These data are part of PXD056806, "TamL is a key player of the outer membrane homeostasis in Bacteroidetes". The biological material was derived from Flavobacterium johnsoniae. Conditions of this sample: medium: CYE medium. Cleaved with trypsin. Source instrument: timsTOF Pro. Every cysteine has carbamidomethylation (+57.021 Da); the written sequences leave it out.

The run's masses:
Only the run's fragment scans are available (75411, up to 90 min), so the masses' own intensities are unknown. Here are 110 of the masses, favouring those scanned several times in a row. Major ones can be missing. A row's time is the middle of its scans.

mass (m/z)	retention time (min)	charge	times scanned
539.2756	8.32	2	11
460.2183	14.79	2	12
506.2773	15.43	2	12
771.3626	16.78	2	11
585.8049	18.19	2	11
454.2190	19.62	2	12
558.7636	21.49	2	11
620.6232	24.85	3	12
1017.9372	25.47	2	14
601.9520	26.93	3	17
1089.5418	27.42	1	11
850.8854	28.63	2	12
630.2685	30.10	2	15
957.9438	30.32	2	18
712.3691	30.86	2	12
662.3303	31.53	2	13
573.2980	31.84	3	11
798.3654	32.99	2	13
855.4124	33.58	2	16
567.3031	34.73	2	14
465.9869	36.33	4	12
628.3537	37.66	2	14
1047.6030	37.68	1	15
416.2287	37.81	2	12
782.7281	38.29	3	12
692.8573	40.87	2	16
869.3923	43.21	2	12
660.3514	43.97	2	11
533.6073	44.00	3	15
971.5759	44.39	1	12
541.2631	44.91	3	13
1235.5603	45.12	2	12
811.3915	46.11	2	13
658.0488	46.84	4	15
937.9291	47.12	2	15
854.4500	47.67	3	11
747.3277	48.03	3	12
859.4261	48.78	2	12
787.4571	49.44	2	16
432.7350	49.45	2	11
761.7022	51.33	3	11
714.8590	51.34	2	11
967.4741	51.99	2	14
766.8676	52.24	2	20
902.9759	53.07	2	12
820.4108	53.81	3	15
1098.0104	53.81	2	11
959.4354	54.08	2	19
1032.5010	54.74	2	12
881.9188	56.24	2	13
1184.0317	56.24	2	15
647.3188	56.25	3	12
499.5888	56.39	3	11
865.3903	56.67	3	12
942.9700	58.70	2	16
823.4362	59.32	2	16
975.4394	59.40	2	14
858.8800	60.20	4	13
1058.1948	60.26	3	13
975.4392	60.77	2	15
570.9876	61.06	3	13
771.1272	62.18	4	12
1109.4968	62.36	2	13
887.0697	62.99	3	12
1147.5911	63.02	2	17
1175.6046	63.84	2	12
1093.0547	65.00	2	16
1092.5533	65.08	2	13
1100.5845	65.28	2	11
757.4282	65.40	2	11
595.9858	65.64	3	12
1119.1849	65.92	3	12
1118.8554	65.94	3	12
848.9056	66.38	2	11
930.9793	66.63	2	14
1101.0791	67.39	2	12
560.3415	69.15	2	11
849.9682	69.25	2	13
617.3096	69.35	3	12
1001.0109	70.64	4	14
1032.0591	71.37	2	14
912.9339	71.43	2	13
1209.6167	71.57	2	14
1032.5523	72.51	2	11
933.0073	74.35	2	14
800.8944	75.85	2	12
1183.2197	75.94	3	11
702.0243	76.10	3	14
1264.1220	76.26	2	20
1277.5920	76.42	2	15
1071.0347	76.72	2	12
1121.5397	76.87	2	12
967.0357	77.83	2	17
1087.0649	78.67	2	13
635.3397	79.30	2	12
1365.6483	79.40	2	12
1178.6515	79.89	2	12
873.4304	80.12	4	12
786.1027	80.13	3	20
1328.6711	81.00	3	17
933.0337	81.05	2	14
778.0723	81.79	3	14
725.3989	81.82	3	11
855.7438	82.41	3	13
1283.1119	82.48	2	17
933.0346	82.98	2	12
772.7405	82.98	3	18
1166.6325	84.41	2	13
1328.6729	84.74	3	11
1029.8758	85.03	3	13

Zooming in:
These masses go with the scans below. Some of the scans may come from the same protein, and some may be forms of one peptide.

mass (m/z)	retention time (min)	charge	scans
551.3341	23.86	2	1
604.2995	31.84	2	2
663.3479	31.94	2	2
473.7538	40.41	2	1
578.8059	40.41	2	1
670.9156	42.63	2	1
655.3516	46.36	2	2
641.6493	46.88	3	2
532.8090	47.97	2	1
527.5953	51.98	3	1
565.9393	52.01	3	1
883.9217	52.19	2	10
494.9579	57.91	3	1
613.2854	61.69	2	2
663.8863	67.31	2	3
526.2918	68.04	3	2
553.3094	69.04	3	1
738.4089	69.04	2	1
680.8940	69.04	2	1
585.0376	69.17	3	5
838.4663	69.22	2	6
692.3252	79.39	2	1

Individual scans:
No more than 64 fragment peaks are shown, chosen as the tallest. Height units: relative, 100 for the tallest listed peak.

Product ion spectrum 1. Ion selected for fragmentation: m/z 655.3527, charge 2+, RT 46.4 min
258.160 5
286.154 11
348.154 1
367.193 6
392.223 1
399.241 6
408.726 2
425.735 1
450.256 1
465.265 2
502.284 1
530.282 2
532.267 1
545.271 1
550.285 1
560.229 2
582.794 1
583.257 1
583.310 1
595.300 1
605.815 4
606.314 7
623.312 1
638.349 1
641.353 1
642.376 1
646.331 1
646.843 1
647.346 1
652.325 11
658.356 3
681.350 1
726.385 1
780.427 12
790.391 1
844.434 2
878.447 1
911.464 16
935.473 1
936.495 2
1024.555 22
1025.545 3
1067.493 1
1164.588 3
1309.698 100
ID: VWIMKGEVYGK (confidence 0.99)
Peak identities:
mz,ion
1309.70,precursor
1024.56,y9
911.46,y8
780.43,y7
286.15,b2
652.33,y6
606.31,y10^2 iso1
399.24,b3
367.19,y3
258.16,a2
605.82,y10^2
530.28,b4
844.43,b7
641.35,b5-17
647.35,precursor-17^2 iso1
545.27,b9-17^2
502.28,a4
595.30,y5
646.84,precursor-17^2

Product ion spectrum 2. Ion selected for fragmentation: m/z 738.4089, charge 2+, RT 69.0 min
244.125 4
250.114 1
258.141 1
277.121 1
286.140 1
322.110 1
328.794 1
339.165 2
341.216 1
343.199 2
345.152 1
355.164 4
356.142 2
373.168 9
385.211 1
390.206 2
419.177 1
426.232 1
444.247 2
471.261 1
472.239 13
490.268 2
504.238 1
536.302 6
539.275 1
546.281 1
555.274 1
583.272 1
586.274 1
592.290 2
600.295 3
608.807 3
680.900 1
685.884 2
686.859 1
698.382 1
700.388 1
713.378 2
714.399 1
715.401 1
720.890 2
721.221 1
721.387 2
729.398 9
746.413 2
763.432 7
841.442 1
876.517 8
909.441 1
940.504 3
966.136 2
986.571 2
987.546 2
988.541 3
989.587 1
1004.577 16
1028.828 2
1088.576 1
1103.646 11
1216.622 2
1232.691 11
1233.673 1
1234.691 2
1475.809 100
ID: DKEVQINIFEIK (confidence 0.99)
Peak identities:
mz,ion
1475.81,precursor
1004.58,y8
472.24,b4
1232.69,y10
1103.65,y9
373.17,b3
729.40,precursor-18^2
876.52,y7
763.43,y6
536.30,y4
244.13,b2
355.16,b3-18
600.30,b5
940.50,b8
608.81,b10^2
713.38,b6
1216.62,b10
444.25,a4
746.41,y6-17
356.14,b3-17
986.57,y8-18
987.55,y8-17
341.22,int(VQI)
680.90,y11^2
583.27,b5-17

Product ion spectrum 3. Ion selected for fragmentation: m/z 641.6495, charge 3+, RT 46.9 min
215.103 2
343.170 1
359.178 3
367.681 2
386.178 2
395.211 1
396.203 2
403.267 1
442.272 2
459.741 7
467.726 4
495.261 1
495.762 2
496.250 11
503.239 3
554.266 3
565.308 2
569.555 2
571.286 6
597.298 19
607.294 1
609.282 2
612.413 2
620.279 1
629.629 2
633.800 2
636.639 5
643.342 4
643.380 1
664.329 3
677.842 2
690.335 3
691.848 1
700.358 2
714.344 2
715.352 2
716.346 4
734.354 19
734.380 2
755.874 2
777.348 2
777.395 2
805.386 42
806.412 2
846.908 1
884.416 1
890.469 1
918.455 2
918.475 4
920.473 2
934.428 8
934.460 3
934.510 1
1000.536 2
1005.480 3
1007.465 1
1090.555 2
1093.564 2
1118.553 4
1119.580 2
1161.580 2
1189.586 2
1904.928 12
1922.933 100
ID: RADIDYALAEAHTTYGR (confidence 0.99)
Peak identities:
mz,ion
1922.93,precursor
805.39,b7
734.35,b6
597.30,y5
496.25,y4
934.43,y8
459.74,b8^2
571.29,b5
467.73,y8^2
716.35,b6-18
1118.55,b10
918.48,b8
503.24,y9^2
554.27,b5-17
1005.48,y9
777.40,a7
755.87,b14-18^2
1090.56,a10
1189.59,b11
367.68,b6^2
714.34,b13^2
343.17,b3
395.21,y3
495.26,b9^2

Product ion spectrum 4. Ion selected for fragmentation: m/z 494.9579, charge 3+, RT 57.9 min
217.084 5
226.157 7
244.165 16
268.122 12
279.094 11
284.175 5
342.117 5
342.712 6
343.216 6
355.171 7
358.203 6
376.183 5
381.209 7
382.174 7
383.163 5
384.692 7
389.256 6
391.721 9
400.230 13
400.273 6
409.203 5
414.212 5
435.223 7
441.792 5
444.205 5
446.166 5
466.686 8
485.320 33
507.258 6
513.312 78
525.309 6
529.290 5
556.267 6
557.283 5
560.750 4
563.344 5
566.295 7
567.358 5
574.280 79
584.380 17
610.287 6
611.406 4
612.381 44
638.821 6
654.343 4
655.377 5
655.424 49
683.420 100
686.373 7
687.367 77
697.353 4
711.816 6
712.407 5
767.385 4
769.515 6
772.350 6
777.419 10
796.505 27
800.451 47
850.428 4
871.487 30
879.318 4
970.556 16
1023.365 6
ID: RATAIVAILSENPK (confidence 0.99)
Peak identities:
mz,ion
683.42,b7
574.28,y5
513.31,b5
687.37,y6
655.42,a7
800.45,y7
612.38,b6
485.32,a5
871.49,y8
796.51,b8
244.17,y2
970.56,y9
400.23,b4
391.72,y7-18^2
226.16,y2-18
556.27,y5-18
444.21,int(LSEN)
655.38,y13-17^2

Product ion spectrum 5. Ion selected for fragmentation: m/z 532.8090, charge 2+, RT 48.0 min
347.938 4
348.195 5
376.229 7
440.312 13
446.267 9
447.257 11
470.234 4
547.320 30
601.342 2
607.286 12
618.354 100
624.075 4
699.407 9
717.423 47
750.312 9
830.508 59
ID: AYLVATSIAR (confidence 0.99)
Peak identities:
mz,ion
618.35,y6
830.51,y8
717.42,y7
547.32,y5
447.26,b4
446.27,y4
699.41,y7-18
348.20,b3
601.34,b6-18

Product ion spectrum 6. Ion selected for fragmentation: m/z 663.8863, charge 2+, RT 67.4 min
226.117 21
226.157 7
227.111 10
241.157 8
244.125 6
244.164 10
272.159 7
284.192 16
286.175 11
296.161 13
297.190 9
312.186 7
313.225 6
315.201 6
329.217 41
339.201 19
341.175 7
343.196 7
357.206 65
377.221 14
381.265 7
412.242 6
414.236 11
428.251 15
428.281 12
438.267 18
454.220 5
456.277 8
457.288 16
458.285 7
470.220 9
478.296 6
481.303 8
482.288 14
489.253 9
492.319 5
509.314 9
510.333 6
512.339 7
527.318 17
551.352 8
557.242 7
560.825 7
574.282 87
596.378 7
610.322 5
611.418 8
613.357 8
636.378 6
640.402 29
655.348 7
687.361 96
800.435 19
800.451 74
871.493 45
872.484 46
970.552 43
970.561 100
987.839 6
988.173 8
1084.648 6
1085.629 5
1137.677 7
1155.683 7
Relative to scan 4, the neutral mass is about 156.09 Da lighter. Shared peaks include scan 4's y2, y5, y6, y7, y8 and y9. Moved by the same mass: that scan's b6 to 456.28 (b5 here), b7 to 527.32 (b6 here), b8 to 640.40 (b7 here).
ID: ATAIVAILSENPK (confidence 0.99)
Peak identities:
mz,ion
970.56,y9
687.36,y6
574.28,y5
800.45,y7
357.21,b4
871.49,y8
329.22,a4
640.40,b7
226.12,b3-18
339.20,b4-18
438.27,b5-18
527.32,b6
286.18,int(TAI)
244.16,y2
470.22,y4-17
509.31,b6-18
456.28,b5
244.13,b3

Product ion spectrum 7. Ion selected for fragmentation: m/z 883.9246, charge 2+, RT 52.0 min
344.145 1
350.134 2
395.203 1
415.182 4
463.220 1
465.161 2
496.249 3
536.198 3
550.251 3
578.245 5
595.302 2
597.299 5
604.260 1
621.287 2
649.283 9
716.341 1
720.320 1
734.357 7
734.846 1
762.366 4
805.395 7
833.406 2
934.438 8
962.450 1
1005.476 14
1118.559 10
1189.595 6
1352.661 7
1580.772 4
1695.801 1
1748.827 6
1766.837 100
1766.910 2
Relative to scan 3, the neutral mass is about 156.09 Da lighter. The peaks in common include that scan's y3, y4, y5, y8 and y9. Shifted by that mass: that scan's b7 to 649.28 (b6 here), b8 to 762.37 (b7 here), b10 to 962.45 (b9 here).
ID: ADIDYALAEAHTTYGR (confidence 0.99)
Peak identities:
mz,ion
1766.84,precursor
1005.48,y9
1118.56,y10
649.28,b6
934.44,y8
805.40,y7
734.36,y6
1352.66,y12
1189.60,y11
597.30,y5
578.25,b5
415.18,b4
762.37,b7
1580.77,y14
550.25,a5
496.25,y4
833.41,b8
621.29,a6
595.30,y11^2
350.13,int(DYA)
962.45,b9
463.22,int(IDYA)
395.20,y3
716.34,y6-18
1695.80,y15
344.15,int(DID)

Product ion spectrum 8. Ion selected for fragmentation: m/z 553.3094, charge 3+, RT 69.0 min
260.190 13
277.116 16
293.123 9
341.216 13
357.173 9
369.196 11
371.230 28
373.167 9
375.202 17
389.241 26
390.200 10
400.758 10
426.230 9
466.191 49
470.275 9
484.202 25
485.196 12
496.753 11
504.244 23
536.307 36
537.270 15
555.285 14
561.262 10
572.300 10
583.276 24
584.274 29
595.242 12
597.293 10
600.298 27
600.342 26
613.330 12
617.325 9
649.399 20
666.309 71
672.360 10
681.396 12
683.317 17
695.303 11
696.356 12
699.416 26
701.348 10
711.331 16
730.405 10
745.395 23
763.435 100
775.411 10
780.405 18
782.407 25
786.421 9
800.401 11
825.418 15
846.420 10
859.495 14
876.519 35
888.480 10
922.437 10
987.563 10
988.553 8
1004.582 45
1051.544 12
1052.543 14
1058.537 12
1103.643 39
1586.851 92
ID: VT(-18.01)DKEVQINIFEIK (confidence 0.35); VTD(-18.01)KEVQINIFEIK (confidence 0.20); VTDKE(-18.01)VQINIFEIK (confidence 0.05)
The doubt is over which residue is modified.
Peak identities (first sequence):
mz,ion
763.44,y6
1004.58,y8
1103.64,y9
536.31,y4
876.52,y7
371.23,y3-18
389.24,y3
782.41,b7
504.24,int(NIFE)
649.40,y5
375.20,int(NIF)
537.27,b5-18
555.29,b5
859.50,y7-17
341.22,int(VQI)
496.75,b9-17^2
390.20,int(IFE)
987.56,y8-17
426.23,b4

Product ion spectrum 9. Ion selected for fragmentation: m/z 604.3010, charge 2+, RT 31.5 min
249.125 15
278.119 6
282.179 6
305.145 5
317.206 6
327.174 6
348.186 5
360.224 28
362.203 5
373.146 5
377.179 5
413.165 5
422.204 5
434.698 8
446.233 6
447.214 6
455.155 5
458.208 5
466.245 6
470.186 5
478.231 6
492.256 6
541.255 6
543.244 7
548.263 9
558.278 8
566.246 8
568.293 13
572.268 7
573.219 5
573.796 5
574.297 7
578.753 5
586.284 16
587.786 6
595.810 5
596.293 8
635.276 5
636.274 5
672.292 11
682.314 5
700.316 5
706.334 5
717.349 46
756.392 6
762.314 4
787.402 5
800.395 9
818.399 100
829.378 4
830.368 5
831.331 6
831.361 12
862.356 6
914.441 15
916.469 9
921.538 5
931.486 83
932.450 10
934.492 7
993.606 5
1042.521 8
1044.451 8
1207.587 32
ID: FELTNQDNVK (confidence 0.90)
Peak identities:
mz,ion
818.40,y7
931.49,y8
717.35,y6
1207.59,precursor
360.22,y3
586.28,y5-17
249.13,a2
800.40,y7-18
1042.52,y9-18
466.25,y8^2
830.37,b7-18
362.20,a3

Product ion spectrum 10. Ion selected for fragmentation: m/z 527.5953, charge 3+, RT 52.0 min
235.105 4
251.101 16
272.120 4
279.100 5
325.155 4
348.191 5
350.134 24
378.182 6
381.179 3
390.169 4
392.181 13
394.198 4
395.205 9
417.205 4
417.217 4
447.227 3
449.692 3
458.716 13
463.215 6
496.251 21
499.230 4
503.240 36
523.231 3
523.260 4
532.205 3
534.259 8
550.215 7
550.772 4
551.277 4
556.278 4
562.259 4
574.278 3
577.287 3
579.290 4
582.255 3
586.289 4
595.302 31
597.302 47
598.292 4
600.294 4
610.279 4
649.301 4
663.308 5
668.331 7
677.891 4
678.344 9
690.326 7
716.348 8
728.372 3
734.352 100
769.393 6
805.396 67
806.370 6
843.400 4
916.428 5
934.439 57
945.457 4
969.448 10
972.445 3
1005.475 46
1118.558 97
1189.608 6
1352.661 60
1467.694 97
Against scan 7, this peptide measures about 186.07 Da lighter. The peaks in common include that scan's y6, y7, y8, y9, y10, y11, y11^2 and y12. Shifted by that mass: that scan's b5 to 392.18 (b3 here), b6 to 463.22 (b4 here).
ID: IDYALAEAHTTYGR (confidence 0.99)
Peak identities:
mz,ion
734.35,y6
1118.56,y10
1467.69,y13
805.40,y7
1352.66,y12
934.44,y8
597.30,y5
1005.48,y9
503.24,y9^2
595.30,y11^2
350.13,int(DYA)
496.25,y4
251.10,int(DY-28)
392.18,b3
458.72,y8-18^2
395.21,y3
716.35,y6-18
534.26,b10-18^2
378.18,y3-17
1189.61,y11
463.22,b4
348.19,int(YAL)
279.10,int(DY)
916.43,y8-18
579.29,y5-18
394.20,y7-18^2
586.29,y11-18^2
551.28,y10-17^2
550.77,y10-18^2

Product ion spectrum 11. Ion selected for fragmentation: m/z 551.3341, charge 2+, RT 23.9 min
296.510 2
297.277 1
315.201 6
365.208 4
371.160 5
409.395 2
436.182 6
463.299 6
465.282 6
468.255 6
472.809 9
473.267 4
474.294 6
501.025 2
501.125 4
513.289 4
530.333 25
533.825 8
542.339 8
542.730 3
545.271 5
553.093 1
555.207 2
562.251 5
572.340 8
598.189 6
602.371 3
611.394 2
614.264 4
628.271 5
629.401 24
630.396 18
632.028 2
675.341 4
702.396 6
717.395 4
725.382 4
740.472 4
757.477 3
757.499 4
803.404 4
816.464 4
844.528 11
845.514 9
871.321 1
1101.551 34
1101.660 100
ID: ASVSKVIIER (confidence 0.90)
Peak identities:
mz,ion
1101.66,precursor
530.33,y4
629.40,y5
844.53,y7
542.34,precursor-18^2
572.34,b6
463.30,y8-18^2
315.20,y5^2
757.50,y6
473.27,b5
740.47,y6-17
611.39,y5-18

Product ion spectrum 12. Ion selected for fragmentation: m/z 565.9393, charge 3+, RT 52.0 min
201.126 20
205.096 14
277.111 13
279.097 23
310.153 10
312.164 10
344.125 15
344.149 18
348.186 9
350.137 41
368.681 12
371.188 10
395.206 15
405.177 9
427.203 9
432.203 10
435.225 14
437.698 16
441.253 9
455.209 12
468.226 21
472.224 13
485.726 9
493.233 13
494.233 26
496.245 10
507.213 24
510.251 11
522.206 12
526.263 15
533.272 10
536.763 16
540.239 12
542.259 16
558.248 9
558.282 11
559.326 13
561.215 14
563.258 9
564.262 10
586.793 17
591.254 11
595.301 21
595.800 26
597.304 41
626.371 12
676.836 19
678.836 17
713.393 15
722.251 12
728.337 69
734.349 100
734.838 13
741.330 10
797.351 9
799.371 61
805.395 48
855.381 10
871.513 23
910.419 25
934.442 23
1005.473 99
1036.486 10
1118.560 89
Relative to scan 7, the neutral mass is about 71.04 Da lighter. Recurring here: that scan's y4, y5, y6, y7, y8, y9, y10 and y11^2. Moved by the same mass: that scan's b4 to 344.15 (b3 here), b5 to 507.21 (b4 here).
ID: DIDYALAEAHTTYGR (confidence 0.99)
Peak identities:
mz,ion
734.35,y6
1005.47,y9
1118.56,y10
805.40,y7
597.30,y5
350.14,int(DYA)
595.80,y11^2 iso1
494.23,y9-18^2
507.21,b4
934.44,y8
279.10,int(DY)
595.30,y11^2
201.13,a2
676.84,y12^2
344.15,b3
586.79,y11-17^2
395.21,y3
310.15,int(AHT)
496.25,y4

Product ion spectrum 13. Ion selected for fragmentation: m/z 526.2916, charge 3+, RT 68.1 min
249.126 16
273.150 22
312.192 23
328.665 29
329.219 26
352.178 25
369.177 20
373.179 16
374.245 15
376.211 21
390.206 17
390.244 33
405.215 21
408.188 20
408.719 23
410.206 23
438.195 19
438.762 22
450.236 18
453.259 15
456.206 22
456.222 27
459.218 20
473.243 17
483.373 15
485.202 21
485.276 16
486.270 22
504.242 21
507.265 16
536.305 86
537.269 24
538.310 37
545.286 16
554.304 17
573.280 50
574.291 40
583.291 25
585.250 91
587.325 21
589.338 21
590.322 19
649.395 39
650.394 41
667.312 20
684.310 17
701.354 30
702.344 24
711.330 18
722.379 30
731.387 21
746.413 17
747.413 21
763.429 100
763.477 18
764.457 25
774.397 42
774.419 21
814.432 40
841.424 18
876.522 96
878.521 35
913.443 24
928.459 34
Compared with scan 2, this peptide measures about 101.05 Da heavier. Recurring here: that scan's y4, y6 and y7. Moved by the same mass: scan 2's b4 to 573.28 (b5 here), b5 to 701.35 (b6 here), b6 to 814.43 (b7 here).
ID: TDKEVQINIFEIK (confidence 0.80)
Peak identities:
mz,ion
763.43,y6
876.52,y7
536.31,y4
573.28,b5
814.43,b7
649.40,y5
928.46,b8
701.35,b6
456.22,b8-17^2
456.21,b4-18
438.76,y7^2
504.24,int(NIFE)
684.31,b6-17
746.41,y6-17

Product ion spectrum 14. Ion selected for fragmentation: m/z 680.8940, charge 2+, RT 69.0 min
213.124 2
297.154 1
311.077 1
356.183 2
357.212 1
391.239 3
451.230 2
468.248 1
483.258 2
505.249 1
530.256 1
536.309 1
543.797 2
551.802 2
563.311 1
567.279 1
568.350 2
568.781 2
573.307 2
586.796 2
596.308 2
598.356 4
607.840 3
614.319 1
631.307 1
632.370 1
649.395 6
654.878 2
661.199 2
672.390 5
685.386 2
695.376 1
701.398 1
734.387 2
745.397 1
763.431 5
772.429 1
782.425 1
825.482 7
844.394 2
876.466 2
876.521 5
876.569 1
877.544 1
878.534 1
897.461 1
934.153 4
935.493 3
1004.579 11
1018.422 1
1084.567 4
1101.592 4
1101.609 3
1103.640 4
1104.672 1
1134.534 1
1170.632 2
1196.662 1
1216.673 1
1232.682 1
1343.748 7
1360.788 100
Against scan 2, this peptide measures about 115.03 Da lighter. Recurring here: that scan's y4, y6, y7, y8, y9 and y10. Moved by the same mass: that scan's b4 to 357.21 (b3 here), b6 to 598.36 (b5 here), b8 to 825.48 (b7 here), b10 to 1101.59 (b9 here).
ID: KEVQINIFEIK (confidence 0.99)
Peak identities:
mz,ion
1360.79,precursor
1004.58,y8
825.48,b7
649.40,y5
876.52,y7
672.39,precursor-17^2
763.43,y6
1101.59,b9
1103.64,y9
598.36,b5
1084.57,b9-17
607.84,b10^2
536.31,y4
695.38,b6-17
468.25,b4-17
357.21,b3
1196.66,b10-18
632.37,y5-17
1232.68,y10

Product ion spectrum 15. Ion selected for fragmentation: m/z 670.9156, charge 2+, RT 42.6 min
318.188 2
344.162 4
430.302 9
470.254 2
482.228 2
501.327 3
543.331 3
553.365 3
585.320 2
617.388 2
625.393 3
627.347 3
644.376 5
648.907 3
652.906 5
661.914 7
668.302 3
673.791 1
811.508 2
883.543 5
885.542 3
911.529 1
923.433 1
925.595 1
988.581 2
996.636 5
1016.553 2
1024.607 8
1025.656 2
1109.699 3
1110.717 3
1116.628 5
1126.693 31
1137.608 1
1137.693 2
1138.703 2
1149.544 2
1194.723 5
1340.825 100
ID: TITTARPGIIIGK (confidence 0.99)
Peak identities:
mz,ion
1340.83,precursor
1126.69,y11
430.30,y4
1024.61,b10
661.91,precursor-18^2
1194.72,b12
644.38,b6
627.35,b6-17
1109.70,a11
1138.70,b11 iso1
1025.66,y10
470.25,b5-18
1137.69,b11
911.53,b9

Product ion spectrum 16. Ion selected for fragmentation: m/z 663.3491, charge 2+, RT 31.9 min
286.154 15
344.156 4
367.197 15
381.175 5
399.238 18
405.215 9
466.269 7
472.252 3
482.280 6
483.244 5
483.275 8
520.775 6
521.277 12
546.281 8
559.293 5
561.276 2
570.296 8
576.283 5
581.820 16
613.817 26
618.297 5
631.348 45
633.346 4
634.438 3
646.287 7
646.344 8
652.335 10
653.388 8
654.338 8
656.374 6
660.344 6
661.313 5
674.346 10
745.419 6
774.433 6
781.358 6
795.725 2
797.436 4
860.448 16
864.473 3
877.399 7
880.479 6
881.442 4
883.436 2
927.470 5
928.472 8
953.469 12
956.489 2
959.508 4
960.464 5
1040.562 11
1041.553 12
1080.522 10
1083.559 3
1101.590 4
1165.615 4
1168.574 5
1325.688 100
Relative to scan 1, this peptide measures about 15.99 Da heavier. Recurring here: scan 1's b2, b3, y3 and y6. Shifted by that mass, divided by the ion's charge: that scan's b4 to 546.28, y8 to 927.47, y9 to 1040.56, y10^2 to 613.82.
ID: VWIM(+15.99)KGEVYGK (confidence 0.99)
Peak identities:
mz,ion
613.82,y10^2
399.24,b3
581.82,y10-64^2
860.45,b7
286.15,b2
367.20,y3
1040.56,y9
652.34,y6
546.28,b4
654.34,precursor-18^2
466.27,y4
482.28,b4-64
520.78,y9^2
656.37,b5-18
927.47,y8
959.51,b8

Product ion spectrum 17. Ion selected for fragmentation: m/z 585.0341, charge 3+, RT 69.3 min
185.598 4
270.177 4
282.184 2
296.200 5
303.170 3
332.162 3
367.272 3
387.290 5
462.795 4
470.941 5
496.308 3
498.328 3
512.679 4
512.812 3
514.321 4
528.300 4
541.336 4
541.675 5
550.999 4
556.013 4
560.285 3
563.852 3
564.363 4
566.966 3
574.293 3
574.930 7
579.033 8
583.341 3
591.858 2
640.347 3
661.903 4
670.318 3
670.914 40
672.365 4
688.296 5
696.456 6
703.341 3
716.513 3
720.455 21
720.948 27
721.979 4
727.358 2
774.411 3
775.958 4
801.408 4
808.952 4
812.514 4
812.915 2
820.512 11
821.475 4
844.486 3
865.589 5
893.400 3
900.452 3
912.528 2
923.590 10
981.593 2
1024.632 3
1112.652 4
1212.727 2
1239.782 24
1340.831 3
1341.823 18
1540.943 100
ID: LVTVTITTARPGIIIGK (confidence 0.90)
Peak identities:
mz,ion
1540.94,y15
670.91,y13^2
1239.78,y12
720.46,y14^2
820.51,y16^2
579.03,precursor-18^3
296.20,b3-18
514.32,b5
1340.83,y13
563.85,y11^2
496.31,b5-18

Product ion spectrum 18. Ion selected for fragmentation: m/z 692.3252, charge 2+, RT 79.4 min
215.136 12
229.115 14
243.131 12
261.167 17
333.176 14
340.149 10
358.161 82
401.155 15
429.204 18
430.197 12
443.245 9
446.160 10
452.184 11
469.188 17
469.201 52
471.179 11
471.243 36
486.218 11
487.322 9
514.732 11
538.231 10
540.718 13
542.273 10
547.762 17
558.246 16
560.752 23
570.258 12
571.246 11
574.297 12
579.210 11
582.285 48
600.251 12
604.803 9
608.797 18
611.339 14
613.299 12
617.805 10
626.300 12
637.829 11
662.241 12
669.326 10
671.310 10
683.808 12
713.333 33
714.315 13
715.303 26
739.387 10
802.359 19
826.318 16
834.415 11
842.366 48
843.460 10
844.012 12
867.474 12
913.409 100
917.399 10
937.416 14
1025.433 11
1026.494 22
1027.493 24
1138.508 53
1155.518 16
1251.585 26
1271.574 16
ID: no reliable match

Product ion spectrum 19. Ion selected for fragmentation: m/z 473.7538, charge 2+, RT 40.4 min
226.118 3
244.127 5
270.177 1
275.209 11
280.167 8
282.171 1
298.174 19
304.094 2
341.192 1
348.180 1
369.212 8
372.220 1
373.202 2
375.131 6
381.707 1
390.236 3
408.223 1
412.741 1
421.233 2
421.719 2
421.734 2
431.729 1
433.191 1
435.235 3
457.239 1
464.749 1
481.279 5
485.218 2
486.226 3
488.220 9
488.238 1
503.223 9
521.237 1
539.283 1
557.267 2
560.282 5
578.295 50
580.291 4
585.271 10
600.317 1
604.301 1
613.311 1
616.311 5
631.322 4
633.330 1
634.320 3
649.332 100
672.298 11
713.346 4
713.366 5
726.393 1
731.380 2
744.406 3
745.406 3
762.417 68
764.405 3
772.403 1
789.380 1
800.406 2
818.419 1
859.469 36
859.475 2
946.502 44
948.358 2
ID: SPLAGMDKK (confidence 0.99)
Peak identities:
mz,ion
649.33,y6
762.42,y7
578.30,y5
946.50,precursor
859.47,y8
298.17,b3
275.21,y2
672.30,b7
585.27,int(PLAGMD)
280.17,b3-18
369.21,b4
375.13,int(AGMD)
560.28,y5-18
244.13,int(DK)
631.32,y6-18
390.24,y3
744.41,y7-18
373.20,y3-17
800.41,b8
421.23,y8-18^2
304.09,int(GMD)
557.27,b6
421.72,y8-17^2
270.18,a3
408.22,b5-18
772.40,a8
381.71,y7^2
372.22,y3-18
464.75,precursor-18^2

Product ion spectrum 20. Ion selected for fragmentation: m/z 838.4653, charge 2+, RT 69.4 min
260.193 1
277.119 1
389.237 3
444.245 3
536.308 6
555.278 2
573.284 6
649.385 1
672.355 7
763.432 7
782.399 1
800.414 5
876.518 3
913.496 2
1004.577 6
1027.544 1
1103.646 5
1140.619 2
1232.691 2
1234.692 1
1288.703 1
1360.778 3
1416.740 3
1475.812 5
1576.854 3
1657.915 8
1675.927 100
Relative to scan 2, this peptide measures about 200.11 Da heavier. Shared peaks include scan 2's y4, y6, y7, y8, y9 and y10. Shifted by that mass: that scan's b2 to 444.25 (b4 here), b3 to 573.28 (b5 here), b4 to 672.36 (b6 here), b5 to 800.41 (b7 here), b6 to 913.50 (b8 here).
ID: VTDKEVQINIFEIK (confidence 0.99)
Peak identities:
mz,ion
1675.93,precursor
672.36,b6
763.43,y6
573.28,b5
1004.58,y8
536.31,y4
1103.65,y9
1475.81,y12
800.41,b7
1576.85,y13
1416.74,b12
1360.78,y11
444.25,b4
876.52,y7
389.24,y3
913.50,b8
555.28,b5-18
1232.69,y10
1140.62,b10
1027.54,b9
260.19,y2
649.39,y5
277.12,int(FE)
782.40,b7-18

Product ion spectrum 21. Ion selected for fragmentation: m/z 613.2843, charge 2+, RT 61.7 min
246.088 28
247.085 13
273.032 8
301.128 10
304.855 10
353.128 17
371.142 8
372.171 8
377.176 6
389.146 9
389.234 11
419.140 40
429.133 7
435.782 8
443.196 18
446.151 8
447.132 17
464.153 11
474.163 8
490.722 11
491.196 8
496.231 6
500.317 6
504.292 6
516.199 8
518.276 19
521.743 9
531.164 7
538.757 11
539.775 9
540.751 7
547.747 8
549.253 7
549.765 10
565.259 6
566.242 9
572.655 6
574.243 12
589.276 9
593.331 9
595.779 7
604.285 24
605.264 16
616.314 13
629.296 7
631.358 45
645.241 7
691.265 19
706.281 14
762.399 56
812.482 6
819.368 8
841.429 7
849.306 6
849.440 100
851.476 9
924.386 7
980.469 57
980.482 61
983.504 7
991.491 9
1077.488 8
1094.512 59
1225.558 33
ID: MNMSMLEIEK (confidence 0.99)
Peak identities:
mz,ion
1094.51,y9
980.47,y8
762.40,y6
631.36,y5
246.09,b2
518.28,y4
447.13,b4-17
389.23,y3
464.15,b4
538.76,y9-18^2
1077.49,y9-17
446.15,b4-18
372.17,int(EIE)

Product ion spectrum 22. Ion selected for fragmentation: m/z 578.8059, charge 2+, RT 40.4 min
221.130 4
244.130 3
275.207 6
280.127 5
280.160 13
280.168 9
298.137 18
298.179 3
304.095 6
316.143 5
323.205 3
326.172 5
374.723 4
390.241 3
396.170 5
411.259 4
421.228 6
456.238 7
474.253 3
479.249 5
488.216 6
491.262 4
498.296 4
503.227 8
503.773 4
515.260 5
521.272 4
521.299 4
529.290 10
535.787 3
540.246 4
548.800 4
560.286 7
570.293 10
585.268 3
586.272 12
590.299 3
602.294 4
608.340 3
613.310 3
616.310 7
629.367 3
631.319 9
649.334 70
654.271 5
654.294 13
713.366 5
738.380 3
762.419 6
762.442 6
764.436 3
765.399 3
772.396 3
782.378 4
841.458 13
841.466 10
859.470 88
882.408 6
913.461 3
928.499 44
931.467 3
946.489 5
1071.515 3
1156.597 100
Against scan 19, this peptide measures about 210.10 Da heavier. The peaks in common include that scan's y2, y3, y6, y7 and y8. Moved by the same mass: that scan's b7 to 882.41 (b9 here).
ID: DLS(-18.01)PLAGMDKK (confidence 0.85); D(-18.01)LSPLAGMDKK (confidence 0.05)
The doubt is over which residue is modified.
Peak identities (first sequence):
mz,ion
1156.60,precursor
859.47,y8
649.33,y6
928.50,y9
298.14,b3
841.46,y8-18
570.29,precursor-17^2
280.17,int(LS(-18.01)P)
631.32,y6-18
560.29,y5-18
456.24,y9-17^2
762.42,y7
882.41,b9
275.21,y2
304.10,int(GMD)
421.23,y8-18^2
280.13,b3-18
521.27,y4
521.30,y10^2
244.13,int(DK)
390.24,y3
585.27,int(PLAGMD)

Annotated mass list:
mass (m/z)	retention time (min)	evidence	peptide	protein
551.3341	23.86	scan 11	ASVSKVIIER	rpsC
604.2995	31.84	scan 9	FELTNQDNVK	Electron transport protein SCO1/SenC (A5FJC0)
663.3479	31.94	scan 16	VWIM(+15.99)KGEVYGK	rpsC
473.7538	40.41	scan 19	SPLAGMDKK	rpsC
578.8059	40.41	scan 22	DLS(-18.01)PLAGMDKK (site uncertain)	rpsC
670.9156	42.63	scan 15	TITTARPGIIIGK	rpsC
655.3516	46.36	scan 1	VWIMKGEVYGK	rpsC
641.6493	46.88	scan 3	RADIDYALAEAHTTYGR	rpsC
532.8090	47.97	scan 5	AYLVATSIAR	rpsC
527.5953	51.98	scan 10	IDYALAEAHTTYGR	rpsC
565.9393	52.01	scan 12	DIDYALAEAHTTYGR	rpsC
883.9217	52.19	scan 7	ADIDYALAEAHTTYGR	rpsC
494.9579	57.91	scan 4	RATAIVAILSENPK	Chemotaxis protein MotB (A0A1M6PAU9)
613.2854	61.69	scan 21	MNMSMLEIEK	Electron transport protein SCO1/SenC (A5FJC0)
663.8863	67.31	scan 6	ATAIVAILSENPK	Chemotaxis protein MotB (A0A1M6PAU9)
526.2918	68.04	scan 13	TDKEVQINIFEIK (uncertain)	rpsC, if the peptide is right
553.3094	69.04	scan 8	VT(-18.01)DKEVQINIFEIK (only a guess)	rpsC, if the peptide is right
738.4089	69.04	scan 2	DKEVQINIFEIK	rpsC
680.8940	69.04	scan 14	KEVQINIFEIK	rpsC
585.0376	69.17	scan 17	LVTVTITTARPGIIIGK	rpsC
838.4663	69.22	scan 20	VTDKEVQINIFEIK	rpsC
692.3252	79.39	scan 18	unlabelled	-

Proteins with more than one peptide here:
- Scans 1, 2, 3, 5, 7, 10, 11, 12, 14, 15, 16, 17, 19, 20 and 22: 14 peptides of Small ribosomal subunit protein uS3 (rpsC, A5FMZ4). These scans cover residues 49-58, 62-78, 93-106, 112-121, 178-194, 199-209 and 211-221 of its 252 residues. Scans 8 and 13 may belong here too.
- Scans 4 and 6: 2 peptides of Chemotaxis protein MotB (SAMN05444388_10823, A0A1M6PAU9). These scans cover residues 250-263 of its 314 residues.
- Scans 9 and 21: 2 peptides of Electron transport protein SCO1/SenC (Fjoh_1663, A5FJC0). These scans cover residues 62-71 and 98-107 of its 228 residues.